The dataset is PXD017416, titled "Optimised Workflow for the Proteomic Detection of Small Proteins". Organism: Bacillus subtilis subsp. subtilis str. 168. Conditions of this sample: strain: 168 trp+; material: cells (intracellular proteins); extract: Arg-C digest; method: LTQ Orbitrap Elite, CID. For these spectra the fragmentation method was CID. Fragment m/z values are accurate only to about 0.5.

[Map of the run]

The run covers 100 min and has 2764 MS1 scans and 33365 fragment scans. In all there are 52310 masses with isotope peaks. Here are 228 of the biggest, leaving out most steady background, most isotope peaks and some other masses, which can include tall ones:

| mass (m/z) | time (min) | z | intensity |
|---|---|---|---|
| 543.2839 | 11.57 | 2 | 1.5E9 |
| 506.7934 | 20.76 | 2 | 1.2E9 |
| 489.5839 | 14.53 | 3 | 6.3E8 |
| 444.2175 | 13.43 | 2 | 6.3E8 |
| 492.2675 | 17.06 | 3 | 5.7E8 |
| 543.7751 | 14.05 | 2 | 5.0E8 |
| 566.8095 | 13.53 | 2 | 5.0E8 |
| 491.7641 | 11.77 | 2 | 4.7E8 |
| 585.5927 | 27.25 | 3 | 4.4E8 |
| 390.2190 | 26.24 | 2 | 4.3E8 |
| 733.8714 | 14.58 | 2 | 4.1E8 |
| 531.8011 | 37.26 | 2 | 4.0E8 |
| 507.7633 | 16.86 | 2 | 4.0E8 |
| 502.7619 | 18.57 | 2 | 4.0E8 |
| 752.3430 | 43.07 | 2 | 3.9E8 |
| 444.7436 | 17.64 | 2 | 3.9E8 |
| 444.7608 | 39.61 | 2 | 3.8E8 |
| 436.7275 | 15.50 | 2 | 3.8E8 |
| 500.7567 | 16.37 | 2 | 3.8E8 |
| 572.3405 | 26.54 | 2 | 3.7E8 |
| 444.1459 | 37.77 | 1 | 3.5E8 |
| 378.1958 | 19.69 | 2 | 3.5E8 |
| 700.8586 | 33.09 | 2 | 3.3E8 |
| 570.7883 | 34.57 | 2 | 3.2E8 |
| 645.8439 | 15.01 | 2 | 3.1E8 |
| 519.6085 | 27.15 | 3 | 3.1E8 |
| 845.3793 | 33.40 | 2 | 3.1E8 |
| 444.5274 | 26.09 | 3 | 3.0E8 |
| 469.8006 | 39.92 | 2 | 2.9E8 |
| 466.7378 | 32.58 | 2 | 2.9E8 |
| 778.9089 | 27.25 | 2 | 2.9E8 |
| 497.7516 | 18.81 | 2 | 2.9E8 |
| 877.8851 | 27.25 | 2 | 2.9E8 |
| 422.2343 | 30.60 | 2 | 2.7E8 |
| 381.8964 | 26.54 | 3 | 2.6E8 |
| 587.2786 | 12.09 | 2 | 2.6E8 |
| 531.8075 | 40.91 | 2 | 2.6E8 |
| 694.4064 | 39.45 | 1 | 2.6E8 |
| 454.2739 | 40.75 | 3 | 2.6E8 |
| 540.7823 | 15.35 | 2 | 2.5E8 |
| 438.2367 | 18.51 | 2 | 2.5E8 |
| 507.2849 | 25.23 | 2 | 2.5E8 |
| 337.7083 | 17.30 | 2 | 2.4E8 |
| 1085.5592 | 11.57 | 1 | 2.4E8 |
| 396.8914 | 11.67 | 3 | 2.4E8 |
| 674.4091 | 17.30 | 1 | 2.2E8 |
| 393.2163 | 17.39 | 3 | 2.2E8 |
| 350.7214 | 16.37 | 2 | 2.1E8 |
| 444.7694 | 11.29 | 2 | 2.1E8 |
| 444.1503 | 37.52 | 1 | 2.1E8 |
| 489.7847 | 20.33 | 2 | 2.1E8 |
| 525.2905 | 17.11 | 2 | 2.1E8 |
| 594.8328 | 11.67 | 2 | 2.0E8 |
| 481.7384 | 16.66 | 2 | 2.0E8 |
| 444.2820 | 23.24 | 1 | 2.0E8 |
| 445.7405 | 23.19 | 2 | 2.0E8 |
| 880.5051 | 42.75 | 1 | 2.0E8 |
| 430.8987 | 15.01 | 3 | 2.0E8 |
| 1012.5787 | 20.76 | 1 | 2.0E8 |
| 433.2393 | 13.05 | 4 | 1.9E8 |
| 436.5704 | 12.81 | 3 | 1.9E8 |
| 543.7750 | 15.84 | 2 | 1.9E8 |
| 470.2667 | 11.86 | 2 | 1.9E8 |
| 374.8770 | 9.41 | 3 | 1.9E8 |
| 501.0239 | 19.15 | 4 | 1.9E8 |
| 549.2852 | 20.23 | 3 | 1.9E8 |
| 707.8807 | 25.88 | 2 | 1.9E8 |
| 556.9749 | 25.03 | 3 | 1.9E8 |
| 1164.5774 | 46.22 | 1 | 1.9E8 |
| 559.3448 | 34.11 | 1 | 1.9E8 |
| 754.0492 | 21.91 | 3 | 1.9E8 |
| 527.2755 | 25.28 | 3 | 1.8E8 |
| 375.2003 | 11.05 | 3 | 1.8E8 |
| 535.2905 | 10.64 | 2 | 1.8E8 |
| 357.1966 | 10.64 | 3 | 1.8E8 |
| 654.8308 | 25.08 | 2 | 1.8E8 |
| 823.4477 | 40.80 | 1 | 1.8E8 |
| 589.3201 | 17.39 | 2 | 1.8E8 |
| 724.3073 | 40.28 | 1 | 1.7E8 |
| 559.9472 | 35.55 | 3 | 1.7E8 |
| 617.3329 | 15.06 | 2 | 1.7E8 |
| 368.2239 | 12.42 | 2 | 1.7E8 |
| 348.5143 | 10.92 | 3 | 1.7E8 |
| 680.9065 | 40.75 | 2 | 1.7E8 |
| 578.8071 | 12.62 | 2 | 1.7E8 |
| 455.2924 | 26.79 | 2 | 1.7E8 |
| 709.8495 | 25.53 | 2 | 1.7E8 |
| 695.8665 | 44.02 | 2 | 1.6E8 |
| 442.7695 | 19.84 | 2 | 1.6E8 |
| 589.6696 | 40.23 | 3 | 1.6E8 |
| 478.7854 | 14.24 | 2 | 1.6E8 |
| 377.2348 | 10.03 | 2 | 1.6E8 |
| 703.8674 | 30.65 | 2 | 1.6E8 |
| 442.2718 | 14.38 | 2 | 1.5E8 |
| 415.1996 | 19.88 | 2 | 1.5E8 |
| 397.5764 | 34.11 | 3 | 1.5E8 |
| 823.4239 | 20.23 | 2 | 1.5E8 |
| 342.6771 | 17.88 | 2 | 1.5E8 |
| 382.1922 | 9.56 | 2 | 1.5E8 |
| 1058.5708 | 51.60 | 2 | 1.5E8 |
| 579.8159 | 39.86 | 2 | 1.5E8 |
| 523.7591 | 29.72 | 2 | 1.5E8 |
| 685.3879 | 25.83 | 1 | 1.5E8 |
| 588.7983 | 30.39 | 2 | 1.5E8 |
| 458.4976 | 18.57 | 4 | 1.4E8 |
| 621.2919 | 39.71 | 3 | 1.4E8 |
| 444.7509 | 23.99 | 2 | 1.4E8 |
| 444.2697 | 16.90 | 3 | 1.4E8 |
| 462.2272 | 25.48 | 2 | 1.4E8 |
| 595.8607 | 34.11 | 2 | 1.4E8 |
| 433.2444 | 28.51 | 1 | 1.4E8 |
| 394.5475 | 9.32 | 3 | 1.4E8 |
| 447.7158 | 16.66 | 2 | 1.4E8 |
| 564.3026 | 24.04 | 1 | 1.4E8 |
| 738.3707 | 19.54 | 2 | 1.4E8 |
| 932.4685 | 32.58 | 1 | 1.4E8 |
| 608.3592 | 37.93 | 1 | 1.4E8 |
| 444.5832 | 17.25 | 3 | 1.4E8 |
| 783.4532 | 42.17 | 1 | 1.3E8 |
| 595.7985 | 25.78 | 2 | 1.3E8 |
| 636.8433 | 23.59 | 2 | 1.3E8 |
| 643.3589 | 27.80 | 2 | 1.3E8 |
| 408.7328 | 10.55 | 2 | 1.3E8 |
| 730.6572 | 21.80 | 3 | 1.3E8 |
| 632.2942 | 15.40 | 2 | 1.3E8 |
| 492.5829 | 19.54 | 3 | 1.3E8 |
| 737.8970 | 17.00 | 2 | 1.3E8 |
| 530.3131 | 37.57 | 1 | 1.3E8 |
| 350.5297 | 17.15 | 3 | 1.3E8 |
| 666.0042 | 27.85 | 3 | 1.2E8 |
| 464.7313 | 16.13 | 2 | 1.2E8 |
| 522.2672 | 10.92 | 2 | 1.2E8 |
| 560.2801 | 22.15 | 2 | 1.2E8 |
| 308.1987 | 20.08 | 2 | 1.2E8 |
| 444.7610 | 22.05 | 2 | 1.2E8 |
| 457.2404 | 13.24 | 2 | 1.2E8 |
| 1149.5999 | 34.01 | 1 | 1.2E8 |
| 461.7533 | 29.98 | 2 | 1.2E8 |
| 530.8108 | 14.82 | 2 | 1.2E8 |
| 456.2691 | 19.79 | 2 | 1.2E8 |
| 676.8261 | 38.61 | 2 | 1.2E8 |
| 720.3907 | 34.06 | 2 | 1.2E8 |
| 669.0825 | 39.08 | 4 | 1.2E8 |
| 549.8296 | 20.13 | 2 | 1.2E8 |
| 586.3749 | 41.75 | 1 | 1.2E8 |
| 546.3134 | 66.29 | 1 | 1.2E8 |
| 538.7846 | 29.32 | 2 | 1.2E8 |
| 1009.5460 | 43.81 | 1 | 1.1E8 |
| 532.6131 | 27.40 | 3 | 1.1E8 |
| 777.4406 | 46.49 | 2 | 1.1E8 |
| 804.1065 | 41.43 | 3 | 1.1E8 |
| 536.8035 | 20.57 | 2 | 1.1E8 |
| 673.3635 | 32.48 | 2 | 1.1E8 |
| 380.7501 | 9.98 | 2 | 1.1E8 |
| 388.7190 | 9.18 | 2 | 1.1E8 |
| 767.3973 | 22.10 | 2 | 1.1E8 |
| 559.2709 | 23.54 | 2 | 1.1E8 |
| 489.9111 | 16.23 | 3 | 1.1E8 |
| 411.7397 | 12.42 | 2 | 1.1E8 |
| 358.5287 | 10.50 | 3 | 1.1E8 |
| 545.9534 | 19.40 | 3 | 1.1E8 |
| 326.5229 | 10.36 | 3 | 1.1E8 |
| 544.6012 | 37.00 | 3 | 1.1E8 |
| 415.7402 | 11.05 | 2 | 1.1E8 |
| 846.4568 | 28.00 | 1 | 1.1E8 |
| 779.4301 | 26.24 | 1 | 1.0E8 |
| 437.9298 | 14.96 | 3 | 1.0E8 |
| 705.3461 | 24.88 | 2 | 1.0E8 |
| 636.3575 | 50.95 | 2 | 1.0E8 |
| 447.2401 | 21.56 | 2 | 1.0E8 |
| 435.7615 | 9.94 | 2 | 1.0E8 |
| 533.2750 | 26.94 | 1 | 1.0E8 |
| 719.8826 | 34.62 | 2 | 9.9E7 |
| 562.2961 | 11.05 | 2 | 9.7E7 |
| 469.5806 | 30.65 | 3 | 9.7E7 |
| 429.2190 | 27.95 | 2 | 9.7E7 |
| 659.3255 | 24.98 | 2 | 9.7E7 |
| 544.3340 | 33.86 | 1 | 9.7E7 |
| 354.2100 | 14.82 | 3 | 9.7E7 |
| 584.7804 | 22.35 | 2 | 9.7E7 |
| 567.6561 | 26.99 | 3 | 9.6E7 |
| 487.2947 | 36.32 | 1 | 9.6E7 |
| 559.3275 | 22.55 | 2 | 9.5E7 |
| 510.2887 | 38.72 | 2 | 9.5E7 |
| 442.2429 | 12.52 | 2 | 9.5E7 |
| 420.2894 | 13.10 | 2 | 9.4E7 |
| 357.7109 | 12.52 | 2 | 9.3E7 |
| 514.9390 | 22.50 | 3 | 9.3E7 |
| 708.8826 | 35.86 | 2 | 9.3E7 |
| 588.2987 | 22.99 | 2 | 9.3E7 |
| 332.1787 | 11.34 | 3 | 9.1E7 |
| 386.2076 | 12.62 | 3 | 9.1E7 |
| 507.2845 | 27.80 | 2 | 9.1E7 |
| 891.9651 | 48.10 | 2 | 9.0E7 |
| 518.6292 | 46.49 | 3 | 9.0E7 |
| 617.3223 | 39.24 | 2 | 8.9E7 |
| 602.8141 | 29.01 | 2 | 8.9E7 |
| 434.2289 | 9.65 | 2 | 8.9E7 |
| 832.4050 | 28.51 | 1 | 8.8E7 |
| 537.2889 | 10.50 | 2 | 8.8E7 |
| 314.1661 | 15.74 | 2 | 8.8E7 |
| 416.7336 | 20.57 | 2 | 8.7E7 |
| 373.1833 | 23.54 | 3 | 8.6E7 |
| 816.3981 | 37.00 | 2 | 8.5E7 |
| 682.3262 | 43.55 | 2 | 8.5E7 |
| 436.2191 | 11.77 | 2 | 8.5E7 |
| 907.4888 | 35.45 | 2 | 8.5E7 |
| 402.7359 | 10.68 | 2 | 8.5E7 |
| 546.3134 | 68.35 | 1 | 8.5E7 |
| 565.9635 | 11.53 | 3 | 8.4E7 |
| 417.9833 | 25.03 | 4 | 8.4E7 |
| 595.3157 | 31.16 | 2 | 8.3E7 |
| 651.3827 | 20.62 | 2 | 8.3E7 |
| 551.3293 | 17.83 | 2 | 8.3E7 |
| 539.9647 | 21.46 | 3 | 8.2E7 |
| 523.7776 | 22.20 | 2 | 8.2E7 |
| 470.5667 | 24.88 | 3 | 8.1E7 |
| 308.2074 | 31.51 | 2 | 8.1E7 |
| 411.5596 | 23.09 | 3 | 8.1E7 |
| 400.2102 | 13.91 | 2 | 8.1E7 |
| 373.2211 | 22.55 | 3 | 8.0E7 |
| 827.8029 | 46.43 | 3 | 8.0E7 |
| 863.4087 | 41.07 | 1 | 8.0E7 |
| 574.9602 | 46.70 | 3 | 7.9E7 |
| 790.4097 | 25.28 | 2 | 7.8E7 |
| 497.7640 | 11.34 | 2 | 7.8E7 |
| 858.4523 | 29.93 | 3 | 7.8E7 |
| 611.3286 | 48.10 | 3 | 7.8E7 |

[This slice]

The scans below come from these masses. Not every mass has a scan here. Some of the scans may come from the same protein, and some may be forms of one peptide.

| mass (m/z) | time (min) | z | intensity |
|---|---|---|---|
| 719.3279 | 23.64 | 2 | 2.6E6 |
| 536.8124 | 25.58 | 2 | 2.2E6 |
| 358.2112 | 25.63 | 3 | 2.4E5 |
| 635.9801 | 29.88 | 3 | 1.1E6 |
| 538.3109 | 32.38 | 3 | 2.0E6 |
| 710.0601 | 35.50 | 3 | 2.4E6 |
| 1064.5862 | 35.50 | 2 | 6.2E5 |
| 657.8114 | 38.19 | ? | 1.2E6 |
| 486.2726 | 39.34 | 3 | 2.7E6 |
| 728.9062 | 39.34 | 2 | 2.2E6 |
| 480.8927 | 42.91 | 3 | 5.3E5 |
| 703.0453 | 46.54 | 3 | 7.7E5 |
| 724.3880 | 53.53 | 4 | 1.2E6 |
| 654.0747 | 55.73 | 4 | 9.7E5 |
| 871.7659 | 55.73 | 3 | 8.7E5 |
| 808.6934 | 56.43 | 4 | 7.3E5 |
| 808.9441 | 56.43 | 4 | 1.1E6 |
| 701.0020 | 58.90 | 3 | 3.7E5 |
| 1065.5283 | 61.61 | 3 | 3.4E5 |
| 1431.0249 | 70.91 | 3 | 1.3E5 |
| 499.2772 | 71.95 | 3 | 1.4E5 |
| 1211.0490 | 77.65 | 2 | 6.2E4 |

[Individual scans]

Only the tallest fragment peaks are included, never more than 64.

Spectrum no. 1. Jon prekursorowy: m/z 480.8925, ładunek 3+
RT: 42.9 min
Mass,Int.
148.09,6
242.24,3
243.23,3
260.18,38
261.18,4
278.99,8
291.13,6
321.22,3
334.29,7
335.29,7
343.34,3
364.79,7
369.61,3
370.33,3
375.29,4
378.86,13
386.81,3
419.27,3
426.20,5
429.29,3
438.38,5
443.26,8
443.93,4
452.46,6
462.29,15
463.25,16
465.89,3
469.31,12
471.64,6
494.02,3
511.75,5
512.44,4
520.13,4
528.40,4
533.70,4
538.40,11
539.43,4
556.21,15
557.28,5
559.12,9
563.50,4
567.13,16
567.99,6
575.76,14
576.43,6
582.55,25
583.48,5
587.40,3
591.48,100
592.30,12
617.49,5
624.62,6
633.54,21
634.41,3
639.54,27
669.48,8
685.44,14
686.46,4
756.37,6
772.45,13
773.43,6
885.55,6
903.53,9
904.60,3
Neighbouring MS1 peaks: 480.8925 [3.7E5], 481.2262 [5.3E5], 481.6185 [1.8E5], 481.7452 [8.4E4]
Proposed peptides: no peptide assigned

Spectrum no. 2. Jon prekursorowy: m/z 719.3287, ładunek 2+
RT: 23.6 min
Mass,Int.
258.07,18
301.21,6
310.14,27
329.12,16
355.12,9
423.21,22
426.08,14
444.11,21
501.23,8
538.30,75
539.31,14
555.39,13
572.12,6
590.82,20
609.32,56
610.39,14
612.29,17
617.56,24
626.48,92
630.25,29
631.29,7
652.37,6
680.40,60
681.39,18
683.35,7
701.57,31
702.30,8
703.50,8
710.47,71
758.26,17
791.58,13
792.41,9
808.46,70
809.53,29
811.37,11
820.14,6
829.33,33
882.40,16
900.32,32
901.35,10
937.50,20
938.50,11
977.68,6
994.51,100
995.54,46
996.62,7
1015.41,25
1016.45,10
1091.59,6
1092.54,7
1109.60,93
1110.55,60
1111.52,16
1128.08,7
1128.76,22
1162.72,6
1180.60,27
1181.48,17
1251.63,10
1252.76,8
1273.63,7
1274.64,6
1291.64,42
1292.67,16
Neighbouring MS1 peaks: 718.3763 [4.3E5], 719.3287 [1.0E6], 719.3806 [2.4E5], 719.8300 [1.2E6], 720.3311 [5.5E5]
Proposed peptides:
1. GEAADGEQAADLYK (0.99)
Source protein: Protein CcdB (ccdB, P45709)
What each peak is:
310.14,y2
423.21,y3
538.30,y4
609.32,y5
680.40,y6
808.46,y7
937.50,y8
994.51,y9
1109.60,y10
555.39,y10++
1180.60,y11
590.82,y11++
1251.63,y12
626.48,y12++
258.07,b3
329.12,b4
444.11,b5
501.23,b6
630.25,b7
758.26,b8
829.33,b9
900.32,b10
1015.41,b11
1291.64,b13
1091.59,y10-H2O
1092.54,y10-NH3
426.08,b5-H2O
612.29,b7-H2O
811.37,b9-H2O
882.40,b10-H2O
1273.63,b13-H2O
301.21,a4
710.47,prec-H2O++
539.31,y4 M+1
610.39,y5 M+1
631.29,b7 M+1
681.39,y6 M+1
809.53,y7 M+1
901.35,b10 M+1
938.50,y8 M+1
995.54,y9 M+1
1016.45,b11 M+1
1110.55,y10 M+1
1181.48,y11 M+1
1252.76,y12 M+1
1292.67,b13 M+1

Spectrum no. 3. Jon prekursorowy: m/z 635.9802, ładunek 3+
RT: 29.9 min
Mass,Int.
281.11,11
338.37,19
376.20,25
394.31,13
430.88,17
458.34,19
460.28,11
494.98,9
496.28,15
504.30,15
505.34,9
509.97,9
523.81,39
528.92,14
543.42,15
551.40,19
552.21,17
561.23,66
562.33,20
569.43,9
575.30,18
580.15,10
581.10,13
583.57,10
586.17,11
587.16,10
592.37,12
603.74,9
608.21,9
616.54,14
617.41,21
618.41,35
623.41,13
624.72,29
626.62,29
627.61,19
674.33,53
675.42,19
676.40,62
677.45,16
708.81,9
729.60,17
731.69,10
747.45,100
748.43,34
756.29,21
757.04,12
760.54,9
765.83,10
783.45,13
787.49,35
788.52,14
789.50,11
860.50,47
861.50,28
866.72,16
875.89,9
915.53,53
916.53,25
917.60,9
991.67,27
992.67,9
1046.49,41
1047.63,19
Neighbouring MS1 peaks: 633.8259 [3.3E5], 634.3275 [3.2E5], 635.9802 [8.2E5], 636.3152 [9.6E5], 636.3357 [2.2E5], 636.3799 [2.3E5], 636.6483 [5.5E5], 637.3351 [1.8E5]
Proposed peptides:
1. REC[Carbamidomethyl]EVLQMLADGKSNR (0.99)
Source protein: Transcriptional regulatory protein DegU (degU, P13800)
What each peak is:
376.20,y3
504.30,y4
561.23,y5
676.40,y6
747.45,y7
860.50,y8
430.88,y8++
496.28,y9++
575.30,b4
674.33,b5
787.49,b6
394.31,b6++
915.53,b7
458.34,b7++
1046.49,b8
523.81,b8++
765.83,b13++
866.72,b15++ or y15-H2O++
562.33,y5 M+1
675.42,b5 M+1
677.45,y6 M+1
748.43,y7 M+1
788.52,b6 M+1
861.50,y8 M+1
916.53,b7 M+1
1047.63,b8 M+1

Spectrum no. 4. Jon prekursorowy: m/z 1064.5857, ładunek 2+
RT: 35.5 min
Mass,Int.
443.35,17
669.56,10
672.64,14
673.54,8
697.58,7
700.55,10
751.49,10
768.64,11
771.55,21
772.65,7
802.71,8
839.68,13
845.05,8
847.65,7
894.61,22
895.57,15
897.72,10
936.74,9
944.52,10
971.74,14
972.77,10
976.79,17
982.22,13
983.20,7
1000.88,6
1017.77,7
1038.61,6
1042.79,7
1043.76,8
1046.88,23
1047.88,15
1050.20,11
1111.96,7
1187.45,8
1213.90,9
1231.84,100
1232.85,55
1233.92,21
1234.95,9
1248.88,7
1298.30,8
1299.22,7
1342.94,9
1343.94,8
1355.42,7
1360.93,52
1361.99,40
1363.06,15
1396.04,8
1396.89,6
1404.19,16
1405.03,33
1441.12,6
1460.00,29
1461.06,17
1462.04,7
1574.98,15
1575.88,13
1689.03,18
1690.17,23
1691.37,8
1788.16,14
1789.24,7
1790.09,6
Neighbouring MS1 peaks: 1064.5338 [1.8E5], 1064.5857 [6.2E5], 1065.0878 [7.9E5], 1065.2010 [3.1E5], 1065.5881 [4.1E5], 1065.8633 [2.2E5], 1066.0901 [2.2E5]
Proposed peptides:
1. GAIVVNDVEPYTVVAGTPAKK (0.99)
Source protein: 2,3,4,5-tetrahydropyridine-2,6-dicarboxylate N-acetyltransferase (dapH, O34981)
What each peak is:
443.35,y4
672.64,y7
771.55,y8
971.74,y10
1231.84,y12
1360.93,y13
1460.00,y14
1574.98,y15
1689.03,y16
845.05,y16++
1788.16,y17
894.61,y17++
1000.88,y19++
669.56,b7
768.64,b8
897.72,b9
1213.90,y12-H2O
1342.94,y13-H2O
751.49,b8-NH3
976.79,b10-H2O
673.54,y7 M+1
772.65,y8 M+1
972.77,y10 M+1
1232.85,y12 M+1
1361.99,y13 M+1
1461.06,y14 M+1
1575.88,y15 M+1
1690.17,y16 M+1
1789.24,y17 M+1

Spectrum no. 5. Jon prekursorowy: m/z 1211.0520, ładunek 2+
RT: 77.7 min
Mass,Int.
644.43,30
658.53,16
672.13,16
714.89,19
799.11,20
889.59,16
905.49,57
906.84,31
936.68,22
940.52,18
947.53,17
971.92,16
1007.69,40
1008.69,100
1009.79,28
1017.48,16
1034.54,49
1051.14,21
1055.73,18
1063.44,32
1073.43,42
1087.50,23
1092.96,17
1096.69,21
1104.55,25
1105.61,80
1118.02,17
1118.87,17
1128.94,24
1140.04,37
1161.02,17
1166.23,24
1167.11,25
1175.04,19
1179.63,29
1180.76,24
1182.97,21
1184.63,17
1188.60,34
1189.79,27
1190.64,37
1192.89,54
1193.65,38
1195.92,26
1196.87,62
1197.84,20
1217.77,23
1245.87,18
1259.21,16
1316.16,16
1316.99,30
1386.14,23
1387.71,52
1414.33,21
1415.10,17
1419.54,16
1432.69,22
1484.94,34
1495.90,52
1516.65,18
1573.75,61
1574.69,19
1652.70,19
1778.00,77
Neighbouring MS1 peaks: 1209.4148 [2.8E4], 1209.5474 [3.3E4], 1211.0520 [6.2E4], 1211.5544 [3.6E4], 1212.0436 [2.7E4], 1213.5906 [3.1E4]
Proposed peptides:
1. [Delta:H(2)C(2)]-ILDFEPTFEVVAEGDDGDEAAR (0.40)
Source protein: Transcriptional regulatory protein DegU (degU, P13800), if the peptide is right
What each peak is:
905.49,y9
1034.54,y10
1105.61,y11
1432.69,y14
1778.00,y17
889.59,y17++
644.43,b5
1217.77,b10
1316.99,b11
1387.71,b12
1573.75,b14
1017.48,y10-NH3
1087.50,y11-H2O
1574.69,b14 M+1

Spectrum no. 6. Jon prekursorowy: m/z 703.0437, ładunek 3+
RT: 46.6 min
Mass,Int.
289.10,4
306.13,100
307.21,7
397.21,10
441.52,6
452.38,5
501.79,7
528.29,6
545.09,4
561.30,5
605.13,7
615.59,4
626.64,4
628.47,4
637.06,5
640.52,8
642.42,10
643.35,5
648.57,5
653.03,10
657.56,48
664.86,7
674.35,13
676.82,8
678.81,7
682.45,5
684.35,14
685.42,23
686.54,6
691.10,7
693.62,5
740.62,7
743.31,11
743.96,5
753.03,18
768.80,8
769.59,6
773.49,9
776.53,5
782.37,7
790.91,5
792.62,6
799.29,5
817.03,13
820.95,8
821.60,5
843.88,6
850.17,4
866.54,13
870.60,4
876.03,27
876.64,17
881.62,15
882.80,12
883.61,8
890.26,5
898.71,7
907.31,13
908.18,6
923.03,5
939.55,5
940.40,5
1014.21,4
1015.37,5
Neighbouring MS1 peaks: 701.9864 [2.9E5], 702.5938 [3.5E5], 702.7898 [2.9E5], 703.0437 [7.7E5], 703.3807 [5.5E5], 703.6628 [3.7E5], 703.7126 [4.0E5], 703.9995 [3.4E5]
Proposed peptides:
1. DFIVKPFEETKVLEAVSR (0.90)
Source protein: Protein CcdB (ccdB, P45709)
What each peak is:
561.30,y5
674.35,y6
773.49,y7
501.79,y9++
753.03,y13++
817.03,y14++
866.54,y15++
923.03,y16++

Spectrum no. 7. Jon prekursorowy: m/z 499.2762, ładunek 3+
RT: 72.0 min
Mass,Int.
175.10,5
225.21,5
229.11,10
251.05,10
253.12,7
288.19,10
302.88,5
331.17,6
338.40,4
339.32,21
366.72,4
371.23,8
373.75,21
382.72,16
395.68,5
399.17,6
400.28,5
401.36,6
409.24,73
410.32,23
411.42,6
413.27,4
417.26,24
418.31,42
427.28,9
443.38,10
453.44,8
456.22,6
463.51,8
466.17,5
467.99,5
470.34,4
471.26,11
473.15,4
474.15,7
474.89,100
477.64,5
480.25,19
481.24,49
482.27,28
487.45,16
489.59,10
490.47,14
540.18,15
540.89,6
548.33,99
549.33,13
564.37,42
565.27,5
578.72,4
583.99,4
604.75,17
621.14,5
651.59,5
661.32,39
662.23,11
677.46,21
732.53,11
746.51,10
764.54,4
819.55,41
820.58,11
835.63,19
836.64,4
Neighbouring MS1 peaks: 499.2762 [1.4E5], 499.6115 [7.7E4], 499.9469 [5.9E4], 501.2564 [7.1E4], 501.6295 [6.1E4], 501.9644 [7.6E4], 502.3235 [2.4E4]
Proposed peptides:
1. DIHRPSLELM[Oxidation]LR (0.75)
Source protein: Recombinase family protein (QL281_04905, A0AAQ3EQ72), if the peptide is right
What each peak is:
175.10,y1
288.19,y2
548.33,y4
677.46,y5
339.32,y5++
229.11,b2
819.55,b7
474.89,b8++
604.75,b10++
661.32,b11++
417.26,y3-H2O
418.31,y3-NH3
549.33,y4 M+1
820.58,b7 M+1

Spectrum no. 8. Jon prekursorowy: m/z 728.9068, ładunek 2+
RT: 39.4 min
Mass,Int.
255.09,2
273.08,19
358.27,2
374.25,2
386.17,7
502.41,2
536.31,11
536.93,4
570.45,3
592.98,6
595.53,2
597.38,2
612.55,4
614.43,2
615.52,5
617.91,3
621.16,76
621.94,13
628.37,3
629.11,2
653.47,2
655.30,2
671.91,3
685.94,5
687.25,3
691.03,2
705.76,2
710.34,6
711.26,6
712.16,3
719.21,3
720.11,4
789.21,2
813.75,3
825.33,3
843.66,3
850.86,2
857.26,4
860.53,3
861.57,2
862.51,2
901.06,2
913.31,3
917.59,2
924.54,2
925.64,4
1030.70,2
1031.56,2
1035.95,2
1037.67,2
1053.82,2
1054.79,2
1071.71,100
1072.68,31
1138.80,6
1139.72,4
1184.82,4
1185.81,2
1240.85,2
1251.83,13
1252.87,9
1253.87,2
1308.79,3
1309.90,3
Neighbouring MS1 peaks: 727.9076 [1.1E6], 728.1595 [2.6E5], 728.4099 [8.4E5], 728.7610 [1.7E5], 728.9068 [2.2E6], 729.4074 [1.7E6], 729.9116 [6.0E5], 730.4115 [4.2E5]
Proposed peptides:
1. NSAIPMLDLKNIK (0.99)
Source protein: 2,3,4,5-tetrahydropyridine-2,6-dicarboxylate N-acetyltransferase (dapH, O34981)
What each peak is:
502.41,y4
615.52,y5
843.66,y7
1071.71,y9
536.31,y9++
1184.82,y10
592.98,y10++
628.37,y11++
671.91,y12++
273.08,b3
386.17,b4
614.43,b6
710.34,b7-NH3
358.27,a4
720.11,prec-H2O++
1072.68,y9 M+1
1185.81,y10 M+1

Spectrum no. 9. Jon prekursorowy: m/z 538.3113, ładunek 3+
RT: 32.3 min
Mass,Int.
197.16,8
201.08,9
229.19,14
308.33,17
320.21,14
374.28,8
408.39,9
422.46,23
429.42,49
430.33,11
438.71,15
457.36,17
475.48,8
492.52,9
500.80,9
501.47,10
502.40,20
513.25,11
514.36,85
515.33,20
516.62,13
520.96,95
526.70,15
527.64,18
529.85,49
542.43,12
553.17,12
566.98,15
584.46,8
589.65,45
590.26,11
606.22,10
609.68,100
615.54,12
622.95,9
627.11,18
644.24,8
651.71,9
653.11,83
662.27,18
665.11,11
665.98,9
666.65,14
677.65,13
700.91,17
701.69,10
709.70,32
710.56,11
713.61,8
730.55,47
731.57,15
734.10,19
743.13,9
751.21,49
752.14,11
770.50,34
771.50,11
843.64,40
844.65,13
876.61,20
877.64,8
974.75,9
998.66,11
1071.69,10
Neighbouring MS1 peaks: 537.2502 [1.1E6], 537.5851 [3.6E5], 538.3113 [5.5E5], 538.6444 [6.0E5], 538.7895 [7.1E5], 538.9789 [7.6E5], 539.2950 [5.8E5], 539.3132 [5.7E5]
Relative to scan 8, this peptide measures about 156.11 Da heavier. Shared peaks include scan 8's y4, y5, y7 and y9. Moved by the same mass: scan 8's b3 to 429.42 (b4 here), b4 to 542.43 (b5 here), b6 to 770.50 (b7 here).
Proposed peptides:
1. RNSAIPMLDLKNIK (0.99)
Source protein: 2,3,4,5-tetrahydropyridine-2,6-dicarboxylate N-acetyltransferase (dapH, O34981)
What each peak is:
374.28,y3
502.40,y4
615.54,y5
308.33,y5++
730.55,y6
843.64,y7
422.46,y7++
974.75,y8
1071.69,y9
429.42,b4
542.43,b5
770.50,b7
998.66,b9
677.65,b12++
734.10,b13++
713.61,y6-NH3
514.36,a5
430.33,b4 M+1
731.57,y6 M+1
771.50,b7 M+1
844.65,y7 M+1

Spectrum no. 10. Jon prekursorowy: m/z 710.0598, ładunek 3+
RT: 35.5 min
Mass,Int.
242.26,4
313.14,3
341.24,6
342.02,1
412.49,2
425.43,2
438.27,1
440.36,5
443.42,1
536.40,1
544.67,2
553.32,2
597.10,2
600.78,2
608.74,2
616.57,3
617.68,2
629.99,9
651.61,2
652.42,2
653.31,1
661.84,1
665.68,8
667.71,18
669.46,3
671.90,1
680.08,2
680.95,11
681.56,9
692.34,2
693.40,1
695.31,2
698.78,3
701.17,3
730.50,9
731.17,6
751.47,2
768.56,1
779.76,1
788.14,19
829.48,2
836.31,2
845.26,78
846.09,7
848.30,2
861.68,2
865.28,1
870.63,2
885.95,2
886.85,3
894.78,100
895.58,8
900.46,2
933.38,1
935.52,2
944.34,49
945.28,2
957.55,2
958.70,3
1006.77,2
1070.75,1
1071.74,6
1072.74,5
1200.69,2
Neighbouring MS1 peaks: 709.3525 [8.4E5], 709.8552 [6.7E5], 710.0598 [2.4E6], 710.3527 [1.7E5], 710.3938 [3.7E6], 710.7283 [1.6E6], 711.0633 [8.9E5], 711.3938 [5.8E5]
The same neutral mass as scan 4, at another charge and at about the same time. Recurring here: scan 4's b7, y16++ and y17++.
Proposed peptides:
1. GAIVVNDVEPYTVVAGTPAKK (0.99)
Source protein: 2,3,4,5-tetrahydropyridine-2,6-dicarboxylate N-acetyltransferase (dapH, O34981)
What each peak is:
616.57,y12++
680.95,y13++
730.50,y14++
788.14,y15++
845.26,y16++
894.78,y17++
944.34,y18++
667.71,y19+++
242.26,b3
341.24,b4
440.36,b5
669.46,b7
652.42,b7-NH3
629.99,b12++ or y18+++
653.31,b7-NH3 M+1

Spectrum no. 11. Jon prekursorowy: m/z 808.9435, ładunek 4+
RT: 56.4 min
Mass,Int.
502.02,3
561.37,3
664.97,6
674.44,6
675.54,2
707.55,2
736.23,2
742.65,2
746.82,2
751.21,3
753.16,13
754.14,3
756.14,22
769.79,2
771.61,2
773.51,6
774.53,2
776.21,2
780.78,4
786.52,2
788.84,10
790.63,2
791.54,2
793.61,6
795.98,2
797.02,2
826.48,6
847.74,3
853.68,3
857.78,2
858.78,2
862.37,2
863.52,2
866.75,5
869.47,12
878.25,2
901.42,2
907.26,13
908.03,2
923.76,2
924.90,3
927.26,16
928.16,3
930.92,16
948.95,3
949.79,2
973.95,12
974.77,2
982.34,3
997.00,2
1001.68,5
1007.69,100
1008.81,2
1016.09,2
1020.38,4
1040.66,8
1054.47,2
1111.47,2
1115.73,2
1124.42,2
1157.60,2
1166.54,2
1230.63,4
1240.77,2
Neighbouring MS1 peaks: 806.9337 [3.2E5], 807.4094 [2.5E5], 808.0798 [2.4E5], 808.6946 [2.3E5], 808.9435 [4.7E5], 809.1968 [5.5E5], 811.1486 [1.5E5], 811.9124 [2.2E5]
Proposed peptides:
1. IVTEAIELGAKDFIVKPFEETKVLEAVSR via the M+1 peak (0.45)
Source protein: Protein CcdB (ccdB, P45709), if the peptide is right
What each peak is:
561.37,y5
674.44,y6
773.51,y7
753.16,y13++
866.75,y15++
788.84,y21+++
907.26,y24+++
930.92,y25+++
973.95,y26+++
1007.69,y27+++
1040.66,y28+++
869.47,b8
751.21,b14++
1115.73,b20++
675.54,y6 M+1
774.53,y7 M+1

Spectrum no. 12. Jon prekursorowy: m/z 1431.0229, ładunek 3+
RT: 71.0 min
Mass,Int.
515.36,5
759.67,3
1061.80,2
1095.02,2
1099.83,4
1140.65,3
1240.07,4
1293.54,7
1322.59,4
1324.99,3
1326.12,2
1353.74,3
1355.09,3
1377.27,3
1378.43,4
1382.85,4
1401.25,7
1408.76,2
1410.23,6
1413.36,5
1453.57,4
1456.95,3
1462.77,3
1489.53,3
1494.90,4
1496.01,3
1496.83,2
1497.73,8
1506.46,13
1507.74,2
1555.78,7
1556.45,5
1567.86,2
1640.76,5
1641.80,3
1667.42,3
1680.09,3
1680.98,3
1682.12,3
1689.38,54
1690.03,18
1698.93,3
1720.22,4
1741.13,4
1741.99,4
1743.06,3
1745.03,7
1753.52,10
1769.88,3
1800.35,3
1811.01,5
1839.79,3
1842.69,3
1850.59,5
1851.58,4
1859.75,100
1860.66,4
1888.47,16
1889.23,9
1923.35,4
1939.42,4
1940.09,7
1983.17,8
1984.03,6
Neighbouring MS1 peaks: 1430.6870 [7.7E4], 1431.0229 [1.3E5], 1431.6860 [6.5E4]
Proposed peptides:
1. LLVSC[Carbamidomethyl]PDQPGIVSAVSAFLFEHGAN[Deamidated]IIESNQYTTDPEGGR via the M+1 peak (0.90)
Source protein: Formyltetrahydrofolate deformylase (purU, O34990)
What each peak is:
515.36,y5
1453.57,y13
1095.02,y20++
1462.77,y27++
1506.46,y28++
1555.78,y29++
1640.76,y31++
1689.38,y32++
1753.52,y33++
1811.01,y34++
1859.75,y35++
1939.42,y36++
1983.17,y37++
1888.47,b35++

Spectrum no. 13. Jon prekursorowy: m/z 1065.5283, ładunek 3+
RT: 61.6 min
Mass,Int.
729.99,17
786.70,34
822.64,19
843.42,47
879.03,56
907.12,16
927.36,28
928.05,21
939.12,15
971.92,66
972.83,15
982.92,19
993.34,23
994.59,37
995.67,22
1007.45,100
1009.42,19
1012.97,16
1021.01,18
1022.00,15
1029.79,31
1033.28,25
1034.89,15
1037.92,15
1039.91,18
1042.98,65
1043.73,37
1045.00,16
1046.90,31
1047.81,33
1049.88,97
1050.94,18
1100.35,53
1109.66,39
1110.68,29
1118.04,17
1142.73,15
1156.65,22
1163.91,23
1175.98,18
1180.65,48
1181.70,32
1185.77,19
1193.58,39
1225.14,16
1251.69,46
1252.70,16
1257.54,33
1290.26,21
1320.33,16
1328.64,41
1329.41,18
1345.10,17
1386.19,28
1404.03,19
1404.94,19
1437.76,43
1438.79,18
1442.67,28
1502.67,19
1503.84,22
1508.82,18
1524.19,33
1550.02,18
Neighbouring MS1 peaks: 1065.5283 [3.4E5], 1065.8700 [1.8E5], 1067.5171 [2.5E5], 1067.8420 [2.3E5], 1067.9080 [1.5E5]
Proposed peptides:
1. VKIREILEEAN[Deamidated]YIIAGEAADGEQAADLYK via the M+1 peak (0.90)
Source protein: Protein CcdB (ccdB, P45709)
What each peak is:
994.59,y9
1109.66,y10
1180.65,y11
1251.69,y12
1437.76,y14
1508.82,y15
843.42,b14++
879.03,b15++
1193.58,b22++
1257.54,b23++
1328.64,b25++
1386.19,b26++
1524.19,b28++
1007.45,y19++ or b18++
1042.98,y20++ or b19++
995.67,y9 M+1
1252.70,y12 M+1
1438.79,y14 M+1

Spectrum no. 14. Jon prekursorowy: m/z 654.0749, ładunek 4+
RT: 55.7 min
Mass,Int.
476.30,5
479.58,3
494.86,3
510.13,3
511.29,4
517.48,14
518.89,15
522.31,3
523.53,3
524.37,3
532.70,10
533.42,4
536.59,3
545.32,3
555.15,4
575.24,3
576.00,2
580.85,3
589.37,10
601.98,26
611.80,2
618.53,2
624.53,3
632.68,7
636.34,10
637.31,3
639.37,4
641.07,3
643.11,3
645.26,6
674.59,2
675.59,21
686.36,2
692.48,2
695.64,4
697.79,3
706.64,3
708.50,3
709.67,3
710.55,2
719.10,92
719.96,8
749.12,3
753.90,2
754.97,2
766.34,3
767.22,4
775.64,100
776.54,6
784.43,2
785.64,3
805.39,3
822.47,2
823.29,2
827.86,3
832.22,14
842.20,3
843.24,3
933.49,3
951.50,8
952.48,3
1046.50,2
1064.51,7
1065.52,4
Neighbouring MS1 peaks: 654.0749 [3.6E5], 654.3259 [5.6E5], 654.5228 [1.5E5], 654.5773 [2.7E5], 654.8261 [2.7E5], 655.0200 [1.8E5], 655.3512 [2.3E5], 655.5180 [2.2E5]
Proposed peptides:
1. MKMMDANEIISFIQNSTKSTPVK (0.99)
Source protein: 2,3,4,5-tetrahydropyridine-2,6-dicarboxylate N-acetyltransferase (dapH, O34981)
What each peak is:
601.98,y11++
675.59,y12++
719.10,y13++
775.64,y14++
517.48,y14+++
832.22,y15++
636.34,y17+++
522.31,b4
951.50,b8
1064.51,b9
532.70,b9++
589.37,b10++
952.48,b8 M+1
1065.52,b9 M+1

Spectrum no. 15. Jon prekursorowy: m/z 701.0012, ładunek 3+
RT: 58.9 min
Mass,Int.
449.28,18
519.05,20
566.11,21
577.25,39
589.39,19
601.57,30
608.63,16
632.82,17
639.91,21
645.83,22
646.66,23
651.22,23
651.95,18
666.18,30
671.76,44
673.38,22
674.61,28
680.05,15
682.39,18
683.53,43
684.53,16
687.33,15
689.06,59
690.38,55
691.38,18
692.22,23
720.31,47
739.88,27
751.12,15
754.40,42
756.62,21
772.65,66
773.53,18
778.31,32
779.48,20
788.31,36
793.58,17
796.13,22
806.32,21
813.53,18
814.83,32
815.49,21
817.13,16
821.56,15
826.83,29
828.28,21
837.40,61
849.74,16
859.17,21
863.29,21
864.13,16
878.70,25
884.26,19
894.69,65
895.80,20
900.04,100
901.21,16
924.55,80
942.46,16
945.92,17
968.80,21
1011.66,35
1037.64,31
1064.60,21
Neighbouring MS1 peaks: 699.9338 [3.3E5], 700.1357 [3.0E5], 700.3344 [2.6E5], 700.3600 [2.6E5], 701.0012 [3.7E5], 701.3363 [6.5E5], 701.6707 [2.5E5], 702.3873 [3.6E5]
Proposed peptides:
1. MKMMDANEIISFIQNSTK (0.90)
Source protein: 2,3,4,5-tetrahydropyridine-2,6-dicarboxylate N-acetyltransferase (dapH, O34981)
What each peak is:
449.28,y4
577.25,y5
690.38,y6
837.40,y7
924.55,y8
1037.64,y9
589.39,b10++
632.82,b11++
826.83,b14++
673.38,y6-NH3
691.38,y6 M+1

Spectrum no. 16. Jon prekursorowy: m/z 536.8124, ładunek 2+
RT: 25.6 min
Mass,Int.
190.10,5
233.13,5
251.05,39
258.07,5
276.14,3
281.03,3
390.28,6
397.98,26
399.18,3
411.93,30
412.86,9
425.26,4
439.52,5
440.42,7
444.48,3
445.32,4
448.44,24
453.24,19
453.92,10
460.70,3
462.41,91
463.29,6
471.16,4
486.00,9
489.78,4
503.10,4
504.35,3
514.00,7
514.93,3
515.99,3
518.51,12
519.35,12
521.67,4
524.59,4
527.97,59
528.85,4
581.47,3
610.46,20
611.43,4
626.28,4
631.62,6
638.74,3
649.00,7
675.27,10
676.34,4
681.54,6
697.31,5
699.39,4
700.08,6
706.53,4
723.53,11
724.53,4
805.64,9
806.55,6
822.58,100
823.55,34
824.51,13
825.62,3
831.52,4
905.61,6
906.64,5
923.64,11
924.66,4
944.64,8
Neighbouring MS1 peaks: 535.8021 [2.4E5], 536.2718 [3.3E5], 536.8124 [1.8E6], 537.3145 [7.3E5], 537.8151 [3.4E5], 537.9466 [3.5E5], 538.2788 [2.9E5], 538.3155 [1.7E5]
Proposed peptides:
1. KLRPDLVTM (0.99)
Source protein: Protein CcdB (ccdB, P45709)
What each peak is:
251.05,y2
675.27,y6
831.52,y7
944.64,y8
610.46,b5
723.53,b6
822.58,b7
411.93,b7++
923.64,b8
462.41,b8++
233.13,y2-H2O
445.32,y4-H2O
706.53,b6-NH3
805.64,b7-NH3
905.61,b8-H2O
527.97,prec-H2O++
611.43,b5 M+1
676.34,y6 M+1
724.53,b6 M+1
823.55,b7 M+1
924.66,b8 M+1

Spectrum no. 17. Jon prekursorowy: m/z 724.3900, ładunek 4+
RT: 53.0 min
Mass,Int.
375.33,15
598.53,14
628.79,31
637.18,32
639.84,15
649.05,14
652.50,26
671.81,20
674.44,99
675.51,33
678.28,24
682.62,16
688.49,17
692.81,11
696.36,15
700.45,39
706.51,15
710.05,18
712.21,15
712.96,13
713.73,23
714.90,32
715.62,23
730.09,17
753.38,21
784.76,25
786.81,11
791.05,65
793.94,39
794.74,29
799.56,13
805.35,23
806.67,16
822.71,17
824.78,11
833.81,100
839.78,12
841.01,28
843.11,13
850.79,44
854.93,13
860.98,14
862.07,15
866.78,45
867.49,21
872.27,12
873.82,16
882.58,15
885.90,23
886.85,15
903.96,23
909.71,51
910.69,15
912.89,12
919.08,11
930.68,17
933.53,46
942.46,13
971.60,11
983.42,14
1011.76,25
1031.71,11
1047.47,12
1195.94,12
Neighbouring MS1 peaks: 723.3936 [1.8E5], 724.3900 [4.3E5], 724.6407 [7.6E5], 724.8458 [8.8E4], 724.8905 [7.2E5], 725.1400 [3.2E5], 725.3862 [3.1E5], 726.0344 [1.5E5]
Proposed peptides: none found

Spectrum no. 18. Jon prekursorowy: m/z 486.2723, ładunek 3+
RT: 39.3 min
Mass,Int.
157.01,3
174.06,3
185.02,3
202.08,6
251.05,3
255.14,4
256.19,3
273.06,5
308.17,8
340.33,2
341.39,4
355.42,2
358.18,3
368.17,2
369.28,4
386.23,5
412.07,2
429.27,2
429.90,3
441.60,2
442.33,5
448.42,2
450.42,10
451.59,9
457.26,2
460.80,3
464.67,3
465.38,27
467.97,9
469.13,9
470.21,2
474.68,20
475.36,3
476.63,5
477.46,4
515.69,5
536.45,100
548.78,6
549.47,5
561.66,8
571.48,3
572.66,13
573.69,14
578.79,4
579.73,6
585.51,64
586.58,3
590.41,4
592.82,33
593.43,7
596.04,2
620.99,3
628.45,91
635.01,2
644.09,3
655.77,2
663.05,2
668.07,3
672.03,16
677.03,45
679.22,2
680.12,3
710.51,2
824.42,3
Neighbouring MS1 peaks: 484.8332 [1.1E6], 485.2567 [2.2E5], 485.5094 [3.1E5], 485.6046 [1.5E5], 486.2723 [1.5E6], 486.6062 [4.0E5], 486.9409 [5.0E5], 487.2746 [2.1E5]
The same neutral mass as scan 8, at another charge and at about the same time. The peaks in common include scan 8's b3, b4, y9++, y10++, y11++ and y12++.
Proposed peptides:
1. NSAIPMLDLKNIK (0.99)
Source protein: 2,3,4,5-tetrahydropyridine-2,6-dicarboxylate N-acetyltransferase (dapH, O34981)
What each peak is:
536.45,y9++
592.82,y10++
628.45,y11++
672.03,y12++
202.08,b2
273.06,b3
386.23,b4
255.14,b3-H2O
465.38,b5-H2O
469.13,b9-H2O++
174.06,a2

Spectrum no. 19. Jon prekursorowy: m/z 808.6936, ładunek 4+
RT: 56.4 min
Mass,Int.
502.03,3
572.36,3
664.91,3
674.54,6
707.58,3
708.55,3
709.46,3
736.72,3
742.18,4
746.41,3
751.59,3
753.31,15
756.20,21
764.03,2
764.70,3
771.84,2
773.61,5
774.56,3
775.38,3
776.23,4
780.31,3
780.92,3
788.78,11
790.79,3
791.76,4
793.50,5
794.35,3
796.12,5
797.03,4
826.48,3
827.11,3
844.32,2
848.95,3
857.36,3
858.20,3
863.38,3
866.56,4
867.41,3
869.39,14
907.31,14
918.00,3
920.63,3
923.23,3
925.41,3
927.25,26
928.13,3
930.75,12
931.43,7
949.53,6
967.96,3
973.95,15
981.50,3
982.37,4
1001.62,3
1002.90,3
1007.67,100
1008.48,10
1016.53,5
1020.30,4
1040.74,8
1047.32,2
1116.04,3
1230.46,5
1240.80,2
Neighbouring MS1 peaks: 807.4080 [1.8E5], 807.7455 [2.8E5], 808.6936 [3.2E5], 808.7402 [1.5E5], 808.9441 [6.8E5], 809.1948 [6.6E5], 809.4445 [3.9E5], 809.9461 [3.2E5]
Compared with scan 6, this peptide measures about 1124.64 Da heavier. The peaks in common include that scan's y6, y7 and y13++.
Proposed peptides:
1. IVTEAIELGAKDFIVKPFEETKVLEAVSR (0.99)
Source protein: Protein CcdB (ccdB, P45709)
What each peak is:
674.54,y6
773.61,y7
753.31,y13++
788.78,y21+++
907.31,y24+++
930.75,y25+++
973.95,y26+++
1007.67,y27+++
1240.80,b12
869.39,b8 or y23+++
774.56,y7 M+1

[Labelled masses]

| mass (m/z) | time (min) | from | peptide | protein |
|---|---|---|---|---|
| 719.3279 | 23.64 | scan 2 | GEAADGEQAADLYK | ccdB |
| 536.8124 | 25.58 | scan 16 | KLRPDLVTM | ccdB |
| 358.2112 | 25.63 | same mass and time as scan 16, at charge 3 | KLRPDLVTM | ccdB |
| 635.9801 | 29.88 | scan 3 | REC[Carbamidomethyl]EVLQMLADGKSNR | degU |
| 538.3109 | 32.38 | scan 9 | RNSAIPMLDLKNIK | dapH |
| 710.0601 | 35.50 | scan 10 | GAIVVNDVEPYTVVAGTPAKK | dapH |
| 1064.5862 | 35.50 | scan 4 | GAIVVNDVEPYTVVAGTPAKK | dapH |
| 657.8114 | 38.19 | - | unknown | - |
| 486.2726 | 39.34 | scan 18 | NSAIPMLDLKNIK | dapH |
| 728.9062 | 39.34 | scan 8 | NSAIPMLDLKNIK | dapH |
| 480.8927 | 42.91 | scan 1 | unknown | - |
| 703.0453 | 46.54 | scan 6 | DFIVKPFEETKVLEAVSR | ccdB |
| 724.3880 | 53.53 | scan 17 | unknown | - |
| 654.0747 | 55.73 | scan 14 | MKMMDANEIISFIQNSTKSTPVK | dapH |
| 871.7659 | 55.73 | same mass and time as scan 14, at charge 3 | MKMMDANEIISFIQNSTKSTPVK | dapH |
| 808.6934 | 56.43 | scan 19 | IVTEAIELGAKDFIVKPFEETKVLEAVSR | ccdB |
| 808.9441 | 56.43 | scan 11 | IVTEAIELGAKDFIVKPFEETKVLEAVSR via the M+1 peak (only a guess) | ccdB, if the peptide is right |
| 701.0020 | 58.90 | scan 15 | MKMMDANEIISFIQNSTK | dapH |
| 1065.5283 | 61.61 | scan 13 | VKIREILEEAN[Deamidated]YIIAGEAADGEQAADLYK via the M+1 peak | ccdB |
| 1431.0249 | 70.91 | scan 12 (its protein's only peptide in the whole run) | LLVSC[Carbamidomethyl]PDQPGIVSAVSAFLFEHGAN[Deamidated]IIESNQYTTDPEGGR via the M+1 peak | purU (rests on one peptide) |
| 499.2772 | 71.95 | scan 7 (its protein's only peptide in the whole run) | DIHRPSLELM[Oxidation]LR (uncertain) | Recombinase family protein (A0AAQ3EQ72), if the peptide is right (rests on one peptide) |
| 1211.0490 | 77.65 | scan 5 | [Delta:H(2)C(2)]-ILDFEPTFEVVAEGDDGDEAAR (only a guess) | degU, if the peptide is right |

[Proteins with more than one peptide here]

- Scans 2, 6, 13, 16 and 19: 5 peptides of Protein CcdB (ccdB, P45709). These scans cover residues 15-52 and 88-116 of its 120 residues. Scan 11 may belong here too.
- Scans 4, 8, 9, 10, 14, 15 and 18: 5 peptides of 2,3,4,5-tetrahydropyridine-2,6-dicarboxylate N-acetyltransferase (dapH, O34981). These scans cover residues 1-23, 78-91 and 195-215 of its 236 residues.